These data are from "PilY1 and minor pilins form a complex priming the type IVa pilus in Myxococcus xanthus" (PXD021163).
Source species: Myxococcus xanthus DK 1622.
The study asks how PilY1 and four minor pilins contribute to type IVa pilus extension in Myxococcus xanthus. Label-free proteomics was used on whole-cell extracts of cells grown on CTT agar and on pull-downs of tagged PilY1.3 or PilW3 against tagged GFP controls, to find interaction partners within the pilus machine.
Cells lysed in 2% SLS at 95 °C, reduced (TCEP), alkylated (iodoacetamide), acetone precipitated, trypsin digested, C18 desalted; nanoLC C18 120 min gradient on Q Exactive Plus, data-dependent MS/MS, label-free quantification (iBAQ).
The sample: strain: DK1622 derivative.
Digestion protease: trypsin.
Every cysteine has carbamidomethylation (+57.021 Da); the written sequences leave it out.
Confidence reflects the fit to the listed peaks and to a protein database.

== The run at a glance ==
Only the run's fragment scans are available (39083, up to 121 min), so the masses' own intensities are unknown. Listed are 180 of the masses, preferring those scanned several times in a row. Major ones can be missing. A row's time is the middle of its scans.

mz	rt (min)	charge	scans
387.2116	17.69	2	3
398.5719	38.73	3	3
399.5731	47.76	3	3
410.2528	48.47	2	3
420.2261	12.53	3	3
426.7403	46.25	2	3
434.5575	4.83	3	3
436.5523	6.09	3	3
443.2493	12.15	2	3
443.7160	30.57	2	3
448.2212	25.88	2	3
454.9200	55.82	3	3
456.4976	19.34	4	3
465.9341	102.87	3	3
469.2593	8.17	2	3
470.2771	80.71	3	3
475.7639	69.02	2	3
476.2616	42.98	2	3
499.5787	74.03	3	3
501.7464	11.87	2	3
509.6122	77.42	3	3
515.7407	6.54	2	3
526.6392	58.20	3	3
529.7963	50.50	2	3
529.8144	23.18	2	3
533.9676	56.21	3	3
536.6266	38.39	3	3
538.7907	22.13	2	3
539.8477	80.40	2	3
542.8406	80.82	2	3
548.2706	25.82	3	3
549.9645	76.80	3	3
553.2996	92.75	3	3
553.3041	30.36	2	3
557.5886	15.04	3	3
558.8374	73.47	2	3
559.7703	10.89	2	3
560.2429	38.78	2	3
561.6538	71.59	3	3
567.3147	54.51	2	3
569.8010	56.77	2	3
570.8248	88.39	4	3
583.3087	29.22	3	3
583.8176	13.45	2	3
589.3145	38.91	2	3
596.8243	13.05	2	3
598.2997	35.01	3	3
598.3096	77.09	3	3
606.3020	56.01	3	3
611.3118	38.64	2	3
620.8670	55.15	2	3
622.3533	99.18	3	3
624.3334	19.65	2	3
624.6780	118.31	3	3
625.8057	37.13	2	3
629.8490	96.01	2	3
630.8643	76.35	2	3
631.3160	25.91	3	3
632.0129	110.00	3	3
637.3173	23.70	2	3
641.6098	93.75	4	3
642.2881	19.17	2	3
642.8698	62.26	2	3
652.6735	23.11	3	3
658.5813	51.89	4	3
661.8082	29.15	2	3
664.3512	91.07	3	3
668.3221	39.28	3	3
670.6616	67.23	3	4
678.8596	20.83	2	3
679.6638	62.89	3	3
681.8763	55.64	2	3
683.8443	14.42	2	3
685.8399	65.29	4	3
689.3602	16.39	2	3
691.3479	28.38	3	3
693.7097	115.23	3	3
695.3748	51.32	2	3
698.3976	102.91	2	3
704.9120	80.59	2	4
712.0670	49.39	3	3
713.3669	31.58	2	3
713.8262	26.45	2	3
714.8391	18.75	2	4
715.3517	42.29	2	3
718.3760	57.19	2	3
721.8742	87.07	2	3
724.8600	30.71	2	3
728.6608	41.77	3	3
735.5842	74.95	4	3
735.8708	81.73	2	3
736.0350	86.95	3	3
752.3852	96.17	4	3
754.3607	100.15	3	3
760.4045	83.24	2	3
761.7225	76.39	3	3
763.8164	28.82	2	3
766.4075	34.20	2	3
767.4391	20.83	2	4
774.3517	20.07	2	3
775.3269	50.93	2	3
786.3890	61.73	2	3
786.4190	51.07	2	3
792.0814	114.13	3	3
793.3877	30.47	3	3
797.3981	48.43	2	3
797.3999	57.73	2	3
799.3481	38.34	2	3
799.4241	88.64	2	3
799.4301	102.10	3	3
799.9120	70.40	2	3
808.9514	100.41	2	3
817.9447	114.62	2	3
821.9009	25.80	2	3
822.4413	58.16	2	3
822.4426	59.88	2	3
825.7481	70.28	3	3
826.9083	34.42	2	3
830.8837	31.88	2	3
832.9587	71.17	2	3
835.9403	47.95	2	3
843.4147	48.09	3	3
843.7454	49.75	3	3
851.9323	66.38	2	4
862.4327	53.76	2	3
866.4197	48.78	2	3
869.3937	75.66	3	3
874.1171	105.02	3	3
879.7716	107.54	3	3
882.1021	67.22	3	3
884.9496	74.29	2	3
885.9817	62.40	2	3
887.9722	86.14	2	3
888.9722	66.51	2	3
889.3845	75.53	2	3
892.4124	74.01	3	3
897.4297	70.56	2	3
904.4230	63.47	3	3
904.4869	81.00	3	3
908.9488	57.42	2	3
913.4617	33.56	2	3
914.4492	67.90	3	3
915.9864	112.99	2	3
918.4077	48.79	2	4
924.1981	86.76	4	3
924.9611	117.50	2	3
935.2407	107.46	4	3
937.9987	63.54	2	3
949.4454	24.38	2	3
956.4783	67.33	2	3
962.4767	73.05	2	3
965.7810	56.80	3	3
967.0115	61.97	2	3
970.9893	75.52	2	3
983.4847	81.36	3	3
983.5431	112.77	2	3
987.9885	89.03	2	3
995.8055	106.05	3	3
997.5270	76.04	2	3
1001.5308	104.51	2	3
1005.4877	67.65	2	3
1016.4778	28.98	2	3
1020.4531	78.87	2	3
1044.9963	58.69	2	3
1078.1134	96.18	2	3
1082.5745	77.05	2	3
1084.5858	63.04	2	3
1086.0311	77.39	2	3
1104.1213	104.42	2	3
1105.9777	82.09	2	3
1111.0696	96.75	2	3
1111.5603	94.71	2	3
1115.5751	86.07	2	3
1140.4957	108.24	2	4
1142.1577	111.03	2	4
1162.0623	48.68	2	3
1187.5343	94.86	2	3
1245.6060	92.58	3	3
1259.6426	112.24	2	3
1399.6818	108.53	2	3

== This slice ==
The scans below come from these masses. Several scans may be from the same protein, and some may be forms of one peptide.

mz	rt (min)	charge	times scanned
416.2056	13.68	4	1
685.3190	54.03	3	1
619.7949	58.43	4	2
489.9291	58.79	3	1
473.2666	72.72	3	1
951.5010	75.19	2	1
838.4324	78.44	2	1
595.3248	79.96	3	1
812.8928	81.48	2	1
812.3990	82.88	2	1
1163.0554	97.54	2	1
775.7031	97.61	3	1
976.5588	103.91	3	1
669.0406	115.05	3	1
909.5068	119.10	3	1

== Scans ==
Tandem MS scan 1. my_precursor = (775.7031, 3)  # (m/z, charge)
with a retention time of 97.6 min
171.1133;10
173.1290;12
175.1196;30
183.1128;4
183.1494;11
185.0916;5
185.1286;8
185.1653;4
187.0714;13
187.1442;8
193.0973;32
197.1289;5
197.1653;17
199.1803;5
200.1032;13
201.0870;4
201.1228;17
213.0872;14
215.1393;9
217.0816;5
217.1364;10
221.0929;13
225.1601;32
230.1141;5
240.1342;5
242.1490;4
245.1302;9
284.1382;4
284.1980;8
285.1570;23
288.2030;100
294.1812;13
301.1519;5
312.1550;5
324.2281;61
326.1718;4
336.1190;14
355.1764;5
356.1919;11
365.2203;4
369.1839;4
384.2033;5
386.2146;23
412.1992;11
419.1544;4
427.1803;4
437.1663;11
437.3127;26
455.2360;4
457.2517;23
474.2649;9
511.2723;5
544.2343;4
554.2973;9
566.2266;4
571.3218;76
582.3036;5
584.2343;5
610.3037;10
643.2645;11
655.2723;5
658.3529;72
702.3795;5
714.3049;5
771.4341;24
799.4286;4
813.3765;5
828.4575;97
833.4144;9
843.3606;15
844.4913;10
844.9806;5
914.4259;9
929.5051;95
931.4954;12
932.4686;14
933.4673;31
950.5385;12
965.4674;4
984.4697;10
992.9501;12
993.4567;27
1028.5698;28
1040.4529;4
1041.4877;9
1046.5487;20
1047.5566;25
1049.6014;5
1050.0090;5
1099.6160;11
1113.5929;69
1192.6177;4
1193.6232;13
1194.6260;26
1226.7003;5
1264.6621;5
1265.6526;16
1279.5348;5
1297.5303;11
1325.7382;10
Annotated peaks: y_1 +R 175.1196 | y_2 +L 288.2030 | y_4 +AD 474.2649 | y_5 +P 571.3218 | y_6 +S 658.3529 | y_7 +L 771.4341 | y_8 +G 828.4575 | y_9 +T 929.5051 | y_10 +V 1028.5698 | y_11 +A 1099.6160 | b_2 +GY 221.0929 | b_3 +D 336.1190 | b_4 +T 437.1663 | b_5 +F 584.2343 | b_6 +A 655.2723 | b_12 1297.5303 | y_5-NH3 554.2973 | b_4-H2O 419.1544 | b_5-H2O 566.2266 | a_2 193.0973 | internal AV 171.1133 | internal VT-CO 173.1290 | internal VT-H2O 183.1128 | internal SP 185.0916 | internal AD 187.0714 | internal VT 201.1228 | internal DT 217.0816 | internal PW 284.1382 | internal PWA 355.1764 | internal AGPW 412.1992
Plausible peptides:
- GYDTFACAGPWAVTGLSPADLR 0.99

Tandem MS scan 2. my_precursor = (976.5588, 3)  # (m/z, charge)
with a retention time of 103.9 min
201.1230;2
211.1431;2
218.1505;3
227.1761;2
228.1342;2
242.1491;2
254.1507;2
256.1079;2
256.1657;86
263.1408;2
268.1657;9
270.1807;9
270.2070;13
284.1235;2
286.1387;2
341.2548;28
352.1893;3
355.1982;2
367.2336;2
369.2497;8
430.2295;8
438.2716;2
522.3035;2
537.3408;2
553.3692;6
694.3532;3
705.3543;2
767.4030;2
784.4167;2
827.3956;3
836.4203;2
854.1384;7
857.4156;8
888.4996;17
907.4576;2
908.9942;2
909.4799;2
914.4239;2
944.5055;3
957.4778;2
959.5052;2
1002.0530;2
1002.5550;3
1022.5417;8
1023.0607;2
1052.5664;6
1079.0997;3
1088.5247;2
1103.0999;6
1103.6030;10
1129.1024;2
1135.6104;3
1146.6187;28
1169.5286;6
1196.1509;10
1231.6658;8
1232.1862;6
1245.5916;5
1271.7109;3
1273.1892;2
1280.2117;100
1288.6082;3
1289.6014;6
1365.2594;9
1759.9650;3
Annotated peaks: y_7 767.4030 | y_16^2 888.4996 | y_18^2 +NI 1002.0530 | y_19^2 +T 1052.5664 | y_20^2 +T 1103.0999 | y_21^2 +S 1146.6187 | y_22^2 +V 1196.1509 | y_23^2 +A 1231.6658 | y_24^2 +P 1280.2117 | y_26^2 +GL 1365.2594 | b_3 +VVG 256.1657 | b_4 +L 369.2497 | b_6 +PA 537.3408 | b_11-NH3 1022.5417 | a_4 341.2548 | internal LP 211.1431 | internal NI 228.1342 | internal YV 263.1408 | internal GLP 268.1657 | internal VGL 270.1807 | internal GVE 286.1387 | internal PAVS 355.1982 | internal VGLP 367.2336 | internal TTNI 430.2295 | internal NIPI 438.2716 | y_18^2 iso1 1002.5550 | y_20^2 iso1 1103.6030
Plausible peptides:
- VVGLPAVSTTNIPIRPFLGVETAYVSAR 0.90

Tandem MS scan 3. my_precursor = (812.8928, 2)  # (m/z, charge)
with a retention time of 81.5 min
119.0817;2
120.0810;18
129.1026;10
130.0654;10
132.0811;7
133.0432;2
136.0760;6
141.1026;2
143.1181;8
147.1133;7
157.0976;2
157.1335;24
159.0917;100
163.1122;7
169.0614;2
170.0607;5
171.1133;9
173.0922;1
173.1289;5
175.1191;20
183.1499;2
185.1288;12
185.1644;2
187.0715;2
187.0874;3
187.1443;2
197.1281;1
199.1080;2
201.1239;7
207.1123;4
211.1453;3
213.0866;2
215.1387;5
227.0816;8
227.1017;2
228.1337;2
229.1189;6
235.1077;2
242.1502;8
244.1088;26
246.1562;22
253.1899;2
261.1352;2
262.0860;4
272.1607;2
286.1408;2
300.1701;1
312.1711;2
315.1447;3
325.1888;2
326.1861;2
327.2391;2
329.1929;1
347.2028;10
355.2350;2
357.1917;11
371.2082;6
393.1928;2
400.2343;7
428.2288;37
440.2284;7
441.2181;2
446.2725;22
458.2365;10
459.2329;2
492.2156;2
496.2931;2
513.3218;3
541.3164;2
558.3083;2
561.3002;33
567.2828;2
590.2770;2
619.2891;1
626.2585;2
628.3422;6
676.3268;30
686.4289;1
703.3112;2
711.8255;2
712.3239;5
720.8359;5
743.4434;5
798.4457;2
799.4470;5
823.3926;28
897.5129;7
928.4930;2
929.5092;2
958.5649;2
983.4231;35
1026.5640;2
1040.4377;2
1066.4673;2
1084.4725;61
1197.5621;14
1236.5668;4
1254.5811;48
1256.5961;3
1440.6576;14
Annotated peaks: y_1 +R 175.1191 | y_2 +A 246.1562 | y_3 +T 347.2028 | y_4 +V 446.2725 | y_5 +D 561.3002 | y_6 +N(deam) 676.3268 | y_7 +F 823.3926 | y_8 +C 983.4231 | y_8^2 492.2156 | y_9 +T 1084.4725 | y_10 +L 1197.5621 | y_11 +G 1254.5811 | y_12 +W 1440.6576 | y_12^2 720.8359 | b_2 +AI 185.1288 | b_3 +W 371.2082 | b_4 +G 428.2288 | b_5 +L 541.3164 | y_3-H2O 329.1929 | y_9-H2O 1066.4673 | y_10-H2O^2 590.2770 | y_11-H2O 1236.5668 | y_12-H2O^2 711.8255 | y_12-NH3^2 712.3239 | a_2 157.1335 | a_4 400.2343 | a_5 513.3218 | internal GL-CO 143.1181 | internal GL 171.1133 | internal TA 173.0922 | internal VT-CO 173.1289 | internal LT-CO 187.1443 | internal LT-H2O 197.1281 | internal VT 201.1239 | internal LT 215.1387 | internal WG 244.1088 | internal TC 262.0860 | internal GLT 272.1607 | internal IW 300.1701 | internal IWG 357.1917 | internal WGLT 458.2365 | F immonium 120.0810 | C(cam) immonium 133.0432 | W immonium 159.0917
Plausible peptides:
- AIWGLTCFN(deam)DVTAR 0.99

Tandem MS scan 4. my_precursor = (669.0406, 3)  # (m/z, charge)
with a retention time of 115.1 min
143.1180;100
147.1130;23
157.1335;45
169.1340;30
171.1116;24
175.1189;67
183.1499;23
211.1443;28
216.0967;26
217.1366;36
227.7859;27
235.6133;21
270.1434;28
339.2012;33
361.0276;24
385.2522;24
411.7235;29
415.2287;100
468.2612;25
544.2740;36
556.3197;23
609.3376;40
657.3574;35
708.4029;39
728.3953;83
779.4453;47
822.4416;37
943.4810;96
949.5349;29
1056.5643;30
Annotated peaks: y_1 +K 147.1130 | y_4 +GPN 415.2287 | y_5 +E 544.2740 | y_6 +L 657.3574 | y_7 +A 728.3953 | y_9 +SQ 943.4810 | y_10 +L 1056.5643 | b_2 +GL 171.1116 | b_7 708.4029 | b_8 +A 779.4453 | b_10 +VA 949.5349 | a_2 143.1180 | internal LP-CO 183.1499 | internal LP 211.1443 | internal SQ 216.0967 | internal PLQ 339.2012 | internal PLQQAA 609.3376
Plausible peptides:
- GLPLQQAAVALSQALEGPNK 0.99

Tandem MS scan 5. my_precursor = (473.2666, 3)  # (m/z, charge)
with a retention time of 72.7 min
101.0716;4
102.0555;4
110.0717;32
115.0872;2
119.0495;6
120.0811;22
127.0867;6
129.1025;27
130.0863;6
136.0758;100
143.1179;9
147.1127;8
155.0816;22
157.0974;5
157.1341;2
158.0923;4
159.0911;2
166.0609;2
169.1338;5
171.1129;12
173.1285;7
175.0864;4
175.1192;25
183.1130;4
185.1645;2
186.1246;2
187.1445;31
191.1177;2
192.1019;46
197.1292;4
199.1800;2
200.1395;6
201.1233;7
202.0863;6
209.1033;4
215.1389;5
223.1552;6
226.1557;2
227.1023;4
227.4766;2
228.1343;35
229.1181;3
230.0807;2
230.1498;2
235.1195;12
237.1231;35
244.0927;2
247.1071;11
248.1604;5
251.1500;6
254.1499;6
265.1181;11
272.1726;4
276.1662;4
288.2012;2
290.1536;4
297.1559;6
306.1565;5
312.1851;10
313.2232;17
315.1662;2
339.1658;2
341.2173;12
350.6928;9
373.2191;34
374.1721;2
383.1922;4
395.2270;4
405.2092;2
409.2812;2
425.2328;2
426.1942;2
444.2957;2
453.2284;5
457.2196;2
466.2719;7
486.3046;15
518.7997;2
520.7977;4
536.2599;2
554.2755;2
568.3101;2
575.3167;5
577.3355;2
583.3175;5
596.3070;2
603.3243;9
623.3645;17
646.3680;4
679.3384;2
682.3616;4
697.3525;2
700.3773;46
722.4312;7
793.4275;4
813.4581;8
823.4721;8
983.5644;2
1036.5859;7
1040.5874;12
Annotated peaks: y_1 +K 147.1127 | y_2 +T 248.1604 | y_3 +F 395.2270 | y_5 +HA 603.3243 | y_6 +P 700.3773 | y_6^2 350.6928 | y_7 +L 813.4581 | y_9 +GL 983.5644 | y_10 +G 1040.5874 | y_10^2 520.7977 | y_11^2 +L 577.3355 | b_2 +YT 265.1181 | y_1-H2O 129.1025 | y_1-NH3 130.0863 | y_2-H2O 230.1498 | y_6-H2O 682.3616 | b_2-H2O 247.1071 | a_2 237.1231 | internal LGG 228.1343 | internal PHA 306.1565 | internal LGGL 341.2173 | internal HAFT 457.2196 | internal PHAFT 554.2755 | H immonium 110.0717 | F immonium 120.0811 | Y immonium 136.0758
Plausible peptides:
- YTLGGLLPHAFTK 0.99

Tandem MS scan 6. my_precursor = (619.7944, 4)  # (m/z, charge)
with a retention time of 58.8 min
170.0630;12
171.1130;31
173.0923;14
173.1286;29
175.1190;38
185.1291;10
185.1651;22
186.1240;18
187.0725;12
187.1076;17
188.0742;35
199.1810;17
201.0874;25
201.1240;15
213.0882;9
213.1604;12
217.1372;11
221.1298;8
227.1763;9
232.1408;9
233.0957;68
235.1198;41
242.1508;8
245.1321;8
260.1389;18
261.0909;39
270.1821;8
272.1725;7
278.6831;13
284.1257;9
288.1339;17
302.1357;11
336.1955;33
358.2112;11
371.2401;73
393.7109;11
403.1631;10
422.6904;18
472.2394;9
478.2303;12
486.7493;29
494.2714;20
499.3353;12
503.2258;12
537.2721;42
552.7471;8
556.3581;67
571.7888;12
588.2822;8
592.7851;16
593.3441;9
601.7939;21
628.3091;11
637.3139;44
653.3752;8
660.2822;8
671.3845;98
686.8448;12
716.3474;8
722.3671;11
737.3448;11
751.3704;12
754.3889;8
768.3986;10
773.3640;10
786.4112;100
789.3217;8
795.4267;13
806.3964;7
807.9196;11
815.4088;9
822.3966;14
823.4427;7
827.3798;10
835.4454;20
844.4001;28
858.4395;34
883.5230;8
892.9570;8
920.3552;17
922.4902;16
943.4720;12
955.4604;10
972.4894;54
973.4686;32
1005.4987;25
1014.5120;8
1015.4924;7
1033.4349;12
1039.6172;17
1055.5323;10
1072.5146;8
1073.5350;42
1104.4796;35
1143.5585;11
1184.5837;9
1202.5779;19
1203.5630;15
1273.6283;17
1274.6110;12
Annotated peaks: no assignments
Plausible peptides: not identified

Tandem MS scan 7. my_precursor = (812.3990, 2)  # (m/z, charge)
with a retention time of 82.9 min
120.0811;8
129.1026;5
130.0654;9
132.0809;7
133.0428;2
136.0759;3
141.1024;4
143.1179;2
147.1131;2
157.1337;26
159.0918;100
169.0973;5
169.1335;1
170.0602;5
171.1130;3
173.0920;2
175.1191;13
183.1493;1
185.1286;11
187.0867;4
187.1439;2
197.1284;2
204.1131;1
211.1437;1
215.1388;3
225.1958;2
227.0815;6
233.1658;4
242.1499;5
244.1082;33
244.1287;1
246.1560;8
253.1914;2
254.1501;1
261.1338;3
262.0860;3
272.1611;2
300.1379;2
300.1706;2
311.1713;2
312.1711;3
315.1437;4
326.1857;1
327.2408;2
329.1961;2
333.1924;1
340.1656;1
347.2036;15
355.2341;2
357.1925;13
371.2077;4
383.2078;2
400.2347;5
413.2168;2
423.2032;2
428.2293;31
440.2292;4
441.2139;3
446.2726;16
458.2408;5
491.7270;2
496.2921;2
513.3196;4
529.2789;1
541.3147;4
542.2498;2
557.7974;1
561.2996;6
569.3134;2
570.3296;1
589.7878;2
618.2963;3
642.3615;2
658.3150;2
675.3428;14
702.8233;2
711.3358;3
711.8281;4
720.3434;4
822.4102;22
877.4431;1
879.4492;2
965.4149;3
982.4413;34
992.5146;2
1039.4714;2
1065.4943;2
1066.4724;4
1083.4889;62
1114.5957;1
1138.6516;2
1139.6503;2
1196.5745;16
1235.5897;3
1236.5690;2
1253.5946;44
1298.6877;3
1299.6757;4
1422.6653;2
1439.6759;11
Relative to scan 3, the neutral mass is about 0.99 Da lighter. Shared peaks include that scan's b_3, b_4, b_5, y_1, y_2, y_3, y_4 and y_5. Moved by the same mass, divided by the ion's charge: scan 3's y_6 to 675.3428, y_7 to 822.4102, y_8 to 982.4413, y_8^2 to 491.7270, y_9 to 1083.4889.
Annotated peaks: y_1 +R 175.1191 | y_2 +A 246.1560 | y_3 +T 347.2036 | y_4 +V 446.2726 | y_5 +D 561.2996 | y_6 +N 675.3428 | y_7 +F 822.4102 | y_8 +C 982.4413 | y_8^2 491.7270 | y_9 +T 1083.4889 | y_9^2 542.2498 | y_10 +L 1196.5745 | y_11 +G 1253.5946 | y_12 +W 1439.6759 | y_12^2 720.3434 | b_2 +AI 185.1286 | b_3 +W 371.2077 | b_4 +G 428.2293 | b_5 +L 541.3147 | b_6 +T 642.3615 | y_3-H2O 329.1961 | y_6-NH3 658.3150 | y_8-NH3 965.4149 | y_9-NH3 1066.4724 | y_10-H2O^2 589.7878 | y_11-H2O 1235.5897 | y_11-NH3 1236.5690 | y_11-H2O^2 618.2963 | y_12-H2O^2 711.3358 | y_12-NH3^2 711.8281 | a_2 157.1337 | a_4 400.2347 | a_5 513.3196 | internal GL-CO 143.1179 | internal GL 171.1130 | internal TA 173.0920 | internal LT-CO 187.1439 | internal LT-H2O 197.1284 | internal LT 215.1388 | internal WG 244.1082 | internal GLT-H2O 254.1501 | internal TC 262.0860 | internal GLT 272.1611 | internal IW 300.1706 | internal IWG 357.1925 | internal WGLT 458.2408 | F immonium 120.0811 | C(cam) immonium 133.0428 | W immonium 159.0918
Plausible peptides:
- AIWGLTCFNDVTAR 0.99

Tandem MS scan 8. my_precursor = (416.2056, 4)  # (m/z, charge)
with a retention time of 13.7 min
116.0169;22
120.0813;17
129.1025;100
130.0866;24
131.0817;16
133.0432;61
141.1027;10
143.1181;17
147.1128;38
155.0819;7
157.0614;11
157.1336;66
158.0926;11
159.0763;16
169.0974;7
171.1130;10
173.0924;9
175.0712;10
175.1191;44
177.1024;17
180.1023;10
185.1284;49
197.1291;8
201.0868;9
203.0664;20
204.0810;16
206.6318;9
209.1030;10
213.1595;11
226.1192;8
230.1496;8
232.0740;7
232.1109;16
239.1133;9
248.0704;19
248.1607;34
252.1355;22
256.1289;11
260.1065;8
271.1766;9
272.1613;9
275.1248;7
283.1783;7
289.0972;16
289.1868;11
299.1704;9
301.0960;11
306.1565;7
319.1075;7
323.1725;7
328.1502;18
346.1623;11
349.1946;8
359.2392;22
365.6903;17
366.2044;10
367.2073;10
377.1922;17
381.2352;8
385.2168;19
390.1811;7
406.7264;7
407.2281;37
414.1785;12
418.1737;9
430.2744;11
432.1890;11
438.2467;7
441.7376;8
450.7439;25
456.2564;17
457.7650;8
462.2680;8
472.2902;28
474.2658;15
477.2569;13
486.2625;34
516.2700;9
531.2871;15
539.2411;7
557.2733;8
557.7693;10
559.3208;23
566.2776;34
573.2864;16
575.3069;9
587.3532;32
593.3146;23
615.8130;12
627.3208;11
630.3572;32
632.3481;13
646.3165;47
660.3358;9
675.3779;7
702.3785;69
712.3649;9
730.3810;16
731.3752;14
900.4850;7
Annotated peaks: y_1 +K 147.1128 | y_2 +T 248.1607 | y_3 +H 385.2168 | y_4 +A 456.2564 | y_5 +H 593.3146 | y_6 +H 730.3810 | y_6^2 365.6903 | y_8 +GL 900.4850 | y_8^2 450.7439 | y_9^2 +A 486.2625 | y_10^2 +C 566.2776 | y_11^2 +V 615.8130 | b_2 +IA 185.1284 | b_3 +S 272.1613 | b_4 +C 432.1890 | y_1-H2O 129.1025 | y_1-NH3 130.0866 | y_2-H2O 230.1496 | y_3-H2O 367.2073 | y_4-H2O 438.2467 | y_5-H2O 575.3069 | y_6-H2O 712.3649 | y_8-H2O^2 441.7376 | y_9-H2O^2 477.2569 | y_10-H2O^2 557.2733 | y_10-NH3^2 557.7693 | b_4-H2O 414.1785 | a_2 157.1336 | internal CAG 289.0972 | internal ASC-H2O 301.0960 | internal ASC 319.1075 | internal HHA 346.1623 | internal ASCV 418.1737 | C(cam) immonium 133.0432
Plausible peptides:
- IASCVCAGLHHAHTK 0.99

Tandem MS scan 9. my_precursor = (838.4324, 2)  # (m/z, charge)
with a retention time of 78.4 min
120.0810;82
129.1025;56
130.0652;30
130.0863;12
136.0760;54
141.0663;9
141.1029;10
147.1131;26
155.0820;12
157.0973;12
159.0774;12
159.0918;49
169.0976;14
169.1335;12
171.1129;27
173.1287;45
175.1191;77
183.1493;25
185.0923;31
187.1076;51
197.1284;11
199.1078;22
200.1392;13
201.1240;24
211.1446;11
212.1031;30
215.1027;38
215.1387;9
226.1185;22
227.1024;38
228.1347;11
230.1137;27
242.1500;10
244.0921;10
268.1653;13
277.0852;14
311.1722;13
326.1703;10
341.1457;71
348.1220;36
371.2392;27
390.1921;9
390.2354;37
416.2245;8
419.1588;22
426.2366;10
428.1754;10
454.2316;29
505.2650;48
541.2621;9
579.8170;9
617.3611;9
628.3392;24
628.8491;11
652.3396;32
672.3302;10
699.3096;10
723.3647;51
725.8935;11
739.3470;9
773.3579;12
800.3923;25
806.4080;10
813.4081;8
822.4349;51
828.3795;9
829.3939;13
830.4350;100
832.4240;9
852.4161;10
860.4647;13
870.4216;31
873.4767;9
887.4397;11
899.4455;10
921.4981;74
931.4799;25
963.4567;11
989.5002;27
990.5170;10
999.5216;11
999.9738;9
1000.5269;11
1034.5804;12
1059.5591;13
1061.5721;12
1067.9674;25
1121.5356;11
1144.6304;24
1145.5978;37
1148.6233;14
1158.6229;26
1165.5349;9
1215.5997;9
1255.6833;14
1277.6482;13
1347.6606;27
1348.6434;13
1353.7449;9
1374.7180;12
Annotated peaks: y_1 +K 147.1131 | y_4 +GSV 390.2354 | y_5 +D 505.2650 | y_6 +F 652.3396 | y_7 +A 723.3647 | y_8 +V 822.4349 | y_9 +V 921.4981 | y_10 +I 1034.5804 | y_11 +N 1148.6233 | y_12 +E 1277.6482 | y_13 +P 1374.7180 | b_2 +DV 215.1027 | y_1-H2O 129.1025 | y_1-NH3 130.0863 | a_2 187.1076 | internal PEN 341.1457 | internal SPEN 428.1754 | internal PENI 454.2316 | F immonium 120.0810
Plausible peptides:
- DVSPENIVVAFDGSVK 0.99

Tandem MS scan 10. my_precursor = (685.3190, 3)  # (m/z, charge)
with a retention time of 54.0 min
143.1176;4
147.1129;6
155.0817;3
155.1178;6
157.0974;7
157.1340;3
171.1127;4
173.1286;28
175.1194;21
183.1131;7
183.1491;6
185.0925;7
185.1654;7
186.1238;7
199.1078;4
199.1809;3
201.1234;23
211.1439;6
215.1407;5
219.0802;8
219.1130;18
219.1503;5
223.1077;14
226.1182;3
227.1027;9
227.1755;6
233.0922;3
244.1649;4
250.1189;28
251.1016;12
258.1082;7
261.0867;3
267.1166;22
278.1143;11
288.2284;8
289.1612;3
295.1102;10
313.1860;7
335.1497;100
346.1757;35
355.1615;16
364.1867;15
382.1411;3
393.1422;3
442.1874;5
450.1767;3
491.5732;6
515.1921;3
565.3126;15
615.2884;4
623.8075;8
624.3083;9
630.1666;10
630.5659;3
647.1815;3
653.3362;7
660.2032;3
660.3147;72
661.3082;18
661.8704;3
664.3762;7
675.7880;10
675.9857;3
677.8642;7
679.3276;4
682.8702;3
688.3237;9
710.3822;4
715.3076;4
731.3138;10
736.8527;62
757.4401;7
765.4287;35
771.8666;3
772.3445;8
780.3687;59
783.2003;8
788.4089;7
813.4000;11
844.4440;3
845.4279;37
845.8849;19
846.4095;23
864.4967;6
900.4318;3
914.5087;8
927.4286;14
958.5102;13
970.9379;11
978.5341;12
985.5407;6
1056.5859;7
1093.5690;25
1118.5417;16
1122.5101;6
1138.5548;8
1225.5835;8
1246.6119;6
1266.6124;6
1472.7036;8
Annotated peaks: y_1 +R 175.1194 | y_2 +C 335.1497 | y_3 +D 450.1767 | y_5 +PL 660.3147 | y_6 +K 788.4089 | y_7 +G 845.4279 | y_8 +L 958.5102 | y_9 +C 1118.5417 | y_10 +Q 1246.6119 | y_10^2 623.8075 | y_11^2 +E 688.3237 | y_12 +P 1472.7036 | y_12^2 736.8527 | y_13^2 +S 780.3687 | y_14^2 +M 845.8849 | y_15^2 +Y 927.4286 | y_16^2 +S 970.9379 | b_2 +LS 201.1234 | b_3 +Y 364.1867 | y_10-NH3^2 615.2884 | y_13-NH3^2 771.8666 | b_2-H2O 183.1131 | b_3-H2O 346.1757 | b_6-H2O 661.3082 | a_2 173.1286 | parent-H2O^3 679.3276 | internal LG-CO 143.1176 | internal SP-CO 157.0974 | internal LG 171.1127 | internal PL-CO 183.1491 | internal SP 185.0925 | internal GK 186.1238 | internal PE-CO 199.1078 | internal PL 211.1439 | internal MS 219.0802 | internal SY-CO 223.1077 | internal PE 227.1027 | internal SY-H2O 233.0922 | internal SY 251.1016 | internal EQ 258.1082 | internal YM-CO 267.1166 | internal YM 295.1102 | internal PEQ 355.1615 | internal SYM 382.1411 | internal PEQC 515.1921 | y_10^2 iso1 624.3083
Plausible peptides:
- LSYMSPEQCLGKPLDCR 0.99

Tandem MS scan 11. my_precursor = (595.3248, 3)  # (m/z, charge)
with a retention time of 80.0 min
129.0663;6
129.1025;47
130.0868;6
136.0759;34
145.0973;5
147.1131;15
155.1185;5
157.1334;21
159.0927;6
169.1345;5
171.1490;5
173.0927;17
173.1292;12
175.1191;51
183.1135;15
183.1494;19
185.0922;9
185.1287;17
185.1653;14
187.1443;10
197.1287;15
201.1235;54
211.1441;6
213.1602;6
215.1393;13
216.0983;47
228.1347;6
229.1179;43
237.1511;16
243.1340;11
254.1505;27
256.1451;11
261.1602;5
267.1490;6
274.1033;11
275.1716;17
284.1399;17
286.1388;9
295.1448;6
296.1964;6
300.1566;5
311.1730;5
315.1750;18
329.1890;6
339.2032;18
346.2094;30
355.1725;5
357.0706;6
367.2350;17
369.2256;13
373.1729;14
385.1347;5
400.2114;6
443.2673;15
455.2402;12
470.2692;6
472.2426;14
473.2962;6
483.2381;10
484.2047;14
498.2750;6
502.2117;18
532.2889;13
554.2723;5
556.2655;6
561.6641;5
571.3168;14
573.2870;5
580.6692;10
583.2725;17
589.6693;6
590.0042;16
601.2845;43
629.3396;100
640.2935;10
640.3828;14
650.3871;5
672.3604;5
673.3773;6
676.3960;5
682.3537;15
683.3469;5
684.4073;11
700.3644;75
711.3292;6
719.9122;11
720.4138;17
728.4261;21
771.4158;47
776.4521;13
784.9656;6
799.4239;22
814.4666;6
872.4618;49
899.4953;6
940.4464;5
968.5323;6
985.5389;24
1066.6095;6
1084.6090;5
Annotated peaks: y_1 +K 147.1131 | y_3 +GA 275.1716 | y_4 +A 346.2094 | y_5 +W 532.2889 | y_6 +P 629.3396 | y_6^2 315.1750 | y_8 +AA 771.4158 | y_9 +T 872.4618 | y_10 +L 985.5389 | b_2 +VE 229.1179 | b_3 +G 286.1388 | b_4 +S 373.1729 | b_5 +E 502.2117 | b_6 +V 601.2845 | b_7 +V 700.3644 | b_8 +V 799.4239 | b_11 +LTA 1084.6090 | y_1-H2O 129.1025 | y_1-NH3 130.0868 | y_7-NH3 683.3469 | y_10-NH3 968.5323 | y_11-H2O 1066.6095 | b_5-H2O 484.2047 | b_6-H2O 583.2725 | b_7-H2O 682.3537 | a_2 201.1235 | a_6 573.2870 | a_7 672.3604 | internal AG 129.0663 | internal TA-CO 145.0973 | internal TA 173.0927 | internal VL-CO 185.1653 | internal LT-CO 187.1443 | internal LT-H2O 197.1287 | internal VL 213.1602 | internal LT 215.1393 | internal PW-CO 256.1451 | internal EGS 274.1033 | internal PW 284.1399 | internal PWAGA 483.2381 | W immonium 159.0927
Plausible peptides:
- VEGSEVVVLTAAPWAGAK 0.99

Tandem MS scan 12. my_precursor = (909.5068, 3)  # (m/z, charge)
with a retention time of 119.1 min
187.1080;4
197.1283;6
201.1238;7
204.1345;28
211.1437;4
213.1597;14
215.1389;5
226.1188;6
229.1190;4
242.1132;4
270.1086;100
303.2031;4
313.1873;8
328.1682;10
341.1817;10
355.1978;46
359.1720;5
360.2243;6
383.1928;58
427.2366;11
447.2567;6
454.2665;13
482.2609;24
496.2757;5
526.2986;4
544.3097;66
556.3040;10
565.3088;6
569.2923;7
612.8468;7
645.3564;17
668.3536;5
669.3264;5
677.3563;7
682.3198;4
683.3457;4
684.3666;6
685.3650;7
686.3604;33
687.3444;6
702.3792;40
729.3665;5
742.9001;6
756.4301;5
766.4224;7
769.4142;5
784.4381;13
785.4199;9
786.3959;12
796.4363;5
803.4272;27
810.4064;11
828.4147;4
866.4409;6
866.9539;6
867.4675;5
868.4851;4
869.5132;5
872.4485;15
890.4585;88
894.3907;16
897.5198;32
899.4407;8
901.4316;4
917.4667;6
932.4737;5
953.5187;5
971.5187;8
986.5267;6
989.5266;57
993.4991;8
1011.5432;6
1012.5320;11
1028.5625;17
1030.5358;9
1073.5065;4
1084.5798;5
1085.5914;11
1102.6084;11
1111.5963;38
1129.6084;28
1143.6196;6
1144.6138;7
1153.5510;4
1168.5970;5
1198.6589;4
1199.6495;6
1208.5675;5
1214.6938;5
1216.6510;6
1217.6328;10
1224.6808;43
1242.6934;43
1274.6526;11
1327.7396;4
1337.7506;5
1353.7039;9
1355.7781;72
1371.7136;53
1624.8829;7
Annotated peaks: y_2 +GK 204.1345 | y_3 +V 303.2031 | y_4 +G 360.2243 | y_6 +PS 544.3097 | y_7 +T 645.3564 | y_8 +G 702.3792 | y_9 +T 803.4272 | y_10 +S 890.4585 | y_11 +V 989.5266 | y_12 +I 1102.6084 | y_13 +D 1217.6328 | y_14 +G 1274.6526 | y_15 +P 1371.7136 | y_15^2 686.3604 | y_16^2 +L 742.9001 | b_2 +LV 213.1597 | b_4 +SF 447.2567 | b_7 +ISH 784.4381 | b_8 +I 897.5198 | b_9 +M 1028.5625 | b_10 +T 1129.6084 | b_10^2 565.3088 | b_11 +L 1242.6934 | b_12 +L 1355.7781 | b_15 +PGD 1624.8829 | y_2-NH3 187.1080 | y_6-H2O 526.2986 | y_8-H2O 684.3666 | y_9-H2O 785.4199 | y_9-NH3 786.3959 | y_10-H2O 872.4485 | y_11-H2O 971.5187 | y_12-NH3 1085.5914 | y_15-H2O 1353.7039 | y_15-H2O^2 677.3563 | b_7-H2O 766.4224 | b_10-H2O 1111.5963 | b_10-H2O^2 556.3040 | b_11-H2O 1224.6808 | b_11-H2O^2 612.8468 | a_11 1214.6938 | internal TL-H2O 197.1283 | internal IS 201.1238 | internal LP 211.1437 | internal TL 215.1389 | internal DI 229.1190 | internal PSG 242.1132 | internal PGD 270.1086 | internal PSGV 341.1817 | internal LPGD 383.1928 | internal PGDIV 482.2609 | internal PGDIVS 569.2923
Plausible peptides:
- LVSFISHIMTLLPGDIVSTGTPSGVGK 0.90

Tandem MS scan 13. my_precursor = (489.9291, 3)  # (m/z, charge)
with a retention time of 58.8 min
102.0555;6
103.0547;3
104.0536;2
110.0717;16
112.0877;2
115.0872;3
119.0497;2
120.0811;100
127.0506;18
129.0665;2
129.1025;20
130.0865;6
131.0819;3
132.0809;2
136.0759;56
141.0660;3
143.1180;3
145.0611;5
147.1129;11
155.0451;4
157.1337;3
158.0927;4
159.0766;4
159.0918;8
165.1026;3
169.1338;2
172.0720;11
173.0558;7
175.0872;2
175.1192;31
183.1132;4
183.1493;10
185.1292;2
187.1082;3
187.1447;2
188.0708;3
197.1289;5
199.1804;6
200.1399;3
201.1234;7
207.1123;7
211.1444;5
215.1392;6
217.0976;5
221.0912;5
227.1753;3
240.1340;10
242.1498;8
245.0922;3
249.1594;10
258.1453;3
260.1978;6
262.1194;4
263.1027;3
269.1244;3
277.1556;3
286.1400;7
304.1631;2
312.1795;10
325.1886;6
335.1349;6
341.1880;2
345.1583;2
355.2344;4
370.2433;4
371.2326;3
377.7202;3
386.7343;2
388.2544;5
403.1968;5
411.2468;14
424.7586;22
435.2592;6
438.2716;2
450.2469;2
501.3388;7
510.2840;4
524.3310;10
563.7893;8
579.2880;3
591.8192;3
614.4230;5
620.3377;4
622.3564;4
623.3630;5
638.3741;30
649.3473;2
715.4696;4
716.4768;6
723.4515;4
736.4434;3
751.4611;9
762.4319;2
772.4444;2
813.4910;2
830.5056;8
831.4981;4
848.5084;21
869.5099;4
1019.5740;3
Annotated peaks: y_1 +R 175.1192 | y_2 +H 312.1795 | y_3 +V 411.2468 | y_4 +I 524.3310 | y_5 +N 638.3741 | y_6 +L 751.4611 | y_7 +P 848.5084 | y_7^2 424.7586 | y_9 +GN 1019.5740 | y_10^2 +Y 591.8192 | b_2 +GD 173.0558 | b_3 +L 286.1400 | y_1-NH3 158.0927 | b_2-H2O 155.0451 | a_2 145.0611 | a_3 258.1453 | internal GNP 269.1244 | internal NPL 325.1886 | internal YGN 335.1349 | internal PLNI 438.2716 | H immonium 110.0717 | R-NH3 immonium 112.0877 | Y immonium 136.0759
Plausible peptides:
- GDLYGNPLNIVHR 0.99
Another precursor seems to contribute: FNTLIQIK [z=2] - y_1 147.1129 | y_2 260.1978 | b_2 262.1194 | y_3 388.2544 | y_4 501.3388 | y_5 614.4230 | y_6 715.4696

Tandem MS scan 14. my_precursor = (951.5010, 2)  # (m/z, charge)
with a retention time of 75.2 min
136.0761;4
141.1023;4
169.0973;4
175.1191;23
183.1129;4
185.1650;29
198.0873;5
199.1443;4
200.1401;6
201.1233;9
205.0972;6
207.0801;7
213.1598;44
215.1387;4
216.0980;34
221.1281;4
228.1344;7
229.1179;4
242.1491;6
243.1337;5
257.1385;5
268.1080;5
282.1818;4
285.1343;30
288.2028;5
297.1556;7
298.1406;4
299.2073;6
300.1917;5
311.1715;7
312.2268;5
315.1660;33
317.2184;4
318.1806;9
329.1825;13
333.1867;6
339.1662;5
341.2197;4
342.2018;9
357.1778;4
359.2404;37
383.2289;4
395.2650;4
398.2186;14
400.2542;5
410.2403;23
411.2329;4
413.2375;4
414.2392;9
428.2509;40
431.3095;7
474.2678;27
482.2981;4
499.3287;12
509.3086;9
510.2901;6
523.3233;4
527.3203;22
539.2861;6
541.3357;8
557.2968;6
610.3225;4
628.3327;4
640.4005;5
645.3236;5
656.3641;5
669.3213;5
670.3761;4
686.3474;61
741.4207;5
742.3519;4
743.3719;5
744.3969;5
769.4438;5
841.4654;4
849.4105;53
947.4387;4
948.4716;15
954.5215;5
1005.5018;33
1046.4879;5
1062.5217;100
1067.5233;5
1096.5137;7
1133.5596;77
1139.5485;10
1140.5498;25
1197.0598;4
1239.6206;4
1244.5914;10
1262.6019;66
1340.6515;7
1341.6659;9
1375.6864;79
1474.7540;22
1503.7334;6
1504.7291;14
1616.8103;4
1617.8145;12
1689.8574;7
Annotated peaks: y_1 +R 175.1191 | y_2 +L 288.2028 | y_3 +A 359.2404 | y_4 +D 474.2678 | y_6 +PD 686.3474 | y_7 +Y 849.4105 | y_8 +V 948.4716 | y_9 +G 1005.5018 | y_10 +G 1062.5217 | y_11 +A 1133.5596 | y_12 +E 1262.6019 | y_13 +L 1375.6864 | y_14 +V 1474.7540 | y_16 +SQ 1689.8574 | b_2 +VL 213.1598 | b_3 +S 300.1917 | b_4 +Q 428.2509 | b_5 +V 527.3203 | b_6 +L 640.4005 | b_7 +E 769.4438 | b_10 +AGG 954.5215 | y_6-NH3 669.3213 | y_12-H2O 1244.5914 | b_3-H2O 282.1818 | b_4-H2O 410.2403 | b_5-H2O 509.3086 | b_5-NH3 510.2901 | a_2 185.1650 | a_4 400.2542 | internal LS-H2O 183.1129 | internal SQ-H2O 198.0873 | internal QV-CO 200.1401 | internal LS 201.1233 | internal LE-CO 215.1387 | internal SQ 216.0980 | internal QV 228.1344 | internal LE 243.1337 | internal SQV-H2O 297.1556 | internal LSQ-H2O 311.1715 | internal SQV 315.1660 | internal LSQ 329.1825 | internal QVL 341.2197 | internal VLE 342.2018 | internal VLEA 413.2375 | Y immonium 136.0761
Plausible peptides:
- VLSQVLEAGGVYPDDALR 0.99

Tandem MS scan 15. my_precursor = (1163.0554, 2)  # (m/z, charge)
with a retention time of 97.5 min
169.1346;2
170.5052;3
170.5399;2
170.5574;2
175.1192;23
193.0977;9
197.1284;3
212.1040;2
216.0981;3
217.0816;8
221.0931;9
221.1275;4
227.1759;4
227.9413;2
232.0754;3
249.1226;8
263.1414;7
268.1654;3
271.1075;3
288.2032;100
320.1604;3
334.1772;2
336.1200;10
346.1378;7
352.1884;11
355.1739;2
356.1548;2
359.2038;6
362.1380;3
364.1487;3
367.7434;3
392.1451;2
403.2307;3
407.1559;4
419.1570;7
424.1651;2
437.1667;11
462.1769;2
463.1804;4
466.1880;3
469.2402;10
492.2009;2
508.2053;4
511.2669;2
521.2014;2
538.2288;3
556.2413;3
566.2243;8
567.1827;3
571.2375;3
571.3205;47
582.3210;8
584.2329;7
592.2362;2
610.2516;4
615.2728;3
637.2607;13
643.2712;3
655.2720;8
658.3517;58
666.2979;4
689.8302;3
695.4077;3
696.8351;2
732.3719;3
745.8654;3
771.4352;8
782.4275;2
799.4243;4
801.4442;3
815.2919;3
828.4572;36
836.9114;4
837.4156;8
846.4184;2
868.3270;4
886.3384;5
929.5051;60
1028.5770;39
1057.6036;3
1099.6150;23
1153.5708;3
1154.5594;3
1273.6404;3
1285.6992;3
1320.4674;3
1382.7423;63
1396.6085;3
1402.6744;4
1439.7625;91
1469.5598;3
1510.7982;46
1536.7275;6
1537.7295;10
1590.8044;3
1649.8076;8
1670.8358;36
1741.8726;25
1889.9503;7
Same neutral mass as scan 1, at another charge and at about the same time. Recurring here: scan 1's y_2, y_5, y_6, y_7, y_8, y_9, y_10 and y_11.
Annotated peaks: y_1 +R 175.1192 | y_2 +L 288.2032 | y_3 +D 403.2307 | y_5 +PA 571.3205 | y_6 +S 658.3517 | y_7 +L 771.4352 | y_8 +G 828.4572 | y_9 +T 929.5051 | y_10 +V 1028.5770 | y_11 +A 1099.6150 | y_12 +W 1285.6992 | y_13 +P 1382.7423 | y_14 +G 1439.7625 | y_15 +A 1510.7982 | y_16 +C 1670.8358 | y_17 +A 1741.8726 | b_2 +GY 221.0931 | b_3 +D 336.1200 | b_4 +T 437.1667 | b_5 +F 584.2329 | b_6 +A 655.2720 | b_8 +CA 886.3384 | b_13 1396.6085 | b_4-H2O 419.1570 | b_5-H2O 566.2243 | b_6-H2O 637.2607 | b_8-H2O 868.3270 | a_2 193.0977 | a_5 556.2413 | internal DT 217.0816 | internal TF-CO 221.1275 | internal AC 232.0754 | internal TF 249.1226 | internal TFA 320.1604 | internal DTF-H2O 346.1378 | internal PWA 355.1739 | internal DTF 364.1487
Plausible peptides:
- GYDTFACAGPWAVTGLSPADLR 0.99

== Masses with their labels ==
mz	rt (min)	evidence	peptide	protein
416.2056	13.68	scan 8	IASCVCAGLHHAHTK	Serine/threonine protein kinase (Q1D253)
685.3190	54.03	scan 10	LSYMSPEQCLGKPLDCR	Serine/threonine protein kinase (Q1D253)
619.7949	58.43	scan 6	unassigned	-
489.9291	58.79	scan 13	GDLYGNPLNIVHR	Serine/threonine protein kinase (Q1D253)
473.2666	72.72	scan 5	YTLGGLLPHAFTK	cdd
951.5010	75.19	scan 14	VLSQVLEAGGVYPDDALR	Phosphatidate phosphatase APP1 catalytic domain-containing protein (Q1D9B0)
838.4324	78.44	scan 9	DVSPENIVVAFDGSVK	Serine/threonine protein kinase (Q1D253)
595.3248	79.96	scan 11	VEGSEVVVLTAAPWAGAK	Fumarylacetoacetate hydrolase family protein (Q1CZW0)
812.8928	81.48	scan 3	AIWGLTCFN(deam)DVTAR	Fumarylacetoacetate hydrolase family protein (Q1CZW0)
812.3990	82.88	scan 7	AIWGLTCFNDVTAR	Fumarylacetoacetate hydrolase family protein (Q1CZW0)
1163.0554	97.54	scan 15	GYDTFACAGPWAVTGLSPADLR	Fumarylacetoacetate hydrolase family protein (Q1CZW0)
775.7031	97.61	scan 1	GYDTFACAGPWAVTGLSPADLR	Fumarylacetoacetate hydrolase family protein (Q1CZW0)
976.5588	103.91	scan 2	VVGLPAVSTTNIPIRPFLGVETAYVSAR	-
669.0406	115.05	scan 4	GLPLQQAAVALSQALEGPNK	Phosphatidate phosphatase APP1 catalytic domain-containing protein (Q1D9B0)
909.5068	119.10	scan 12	LVSFISHIMTLLPGDIVSTGTPSGVGK	Fumarylacetoacetate hydrolase family protein (Q1CZW0)

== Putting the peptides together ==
- Scans 1, 3, 7, 11, 12 and 15: 4 peptides of Fumarylacetoacetate hydrolase family protein (MXAN_5926, Q1CZW0). These scans cover residues 20-37, 132-145, 159-180 and 205-231 of its 256 residues.
- Scans 4 and 14: 2 peptides of Phosphatidate phosphatase APP1 catalytic domain-containing protein (MXAN_2544, Q1D9B0). These scans cover residues 165-182 and 272-291 of its 346 residues.
- Scans 8, 9, 10 and 13: 4 peptides of Serine/threonine protein kinase (MXAN_5116, Q1D253). These scans cover residues 126-169 and 194-210 of its 408 residues.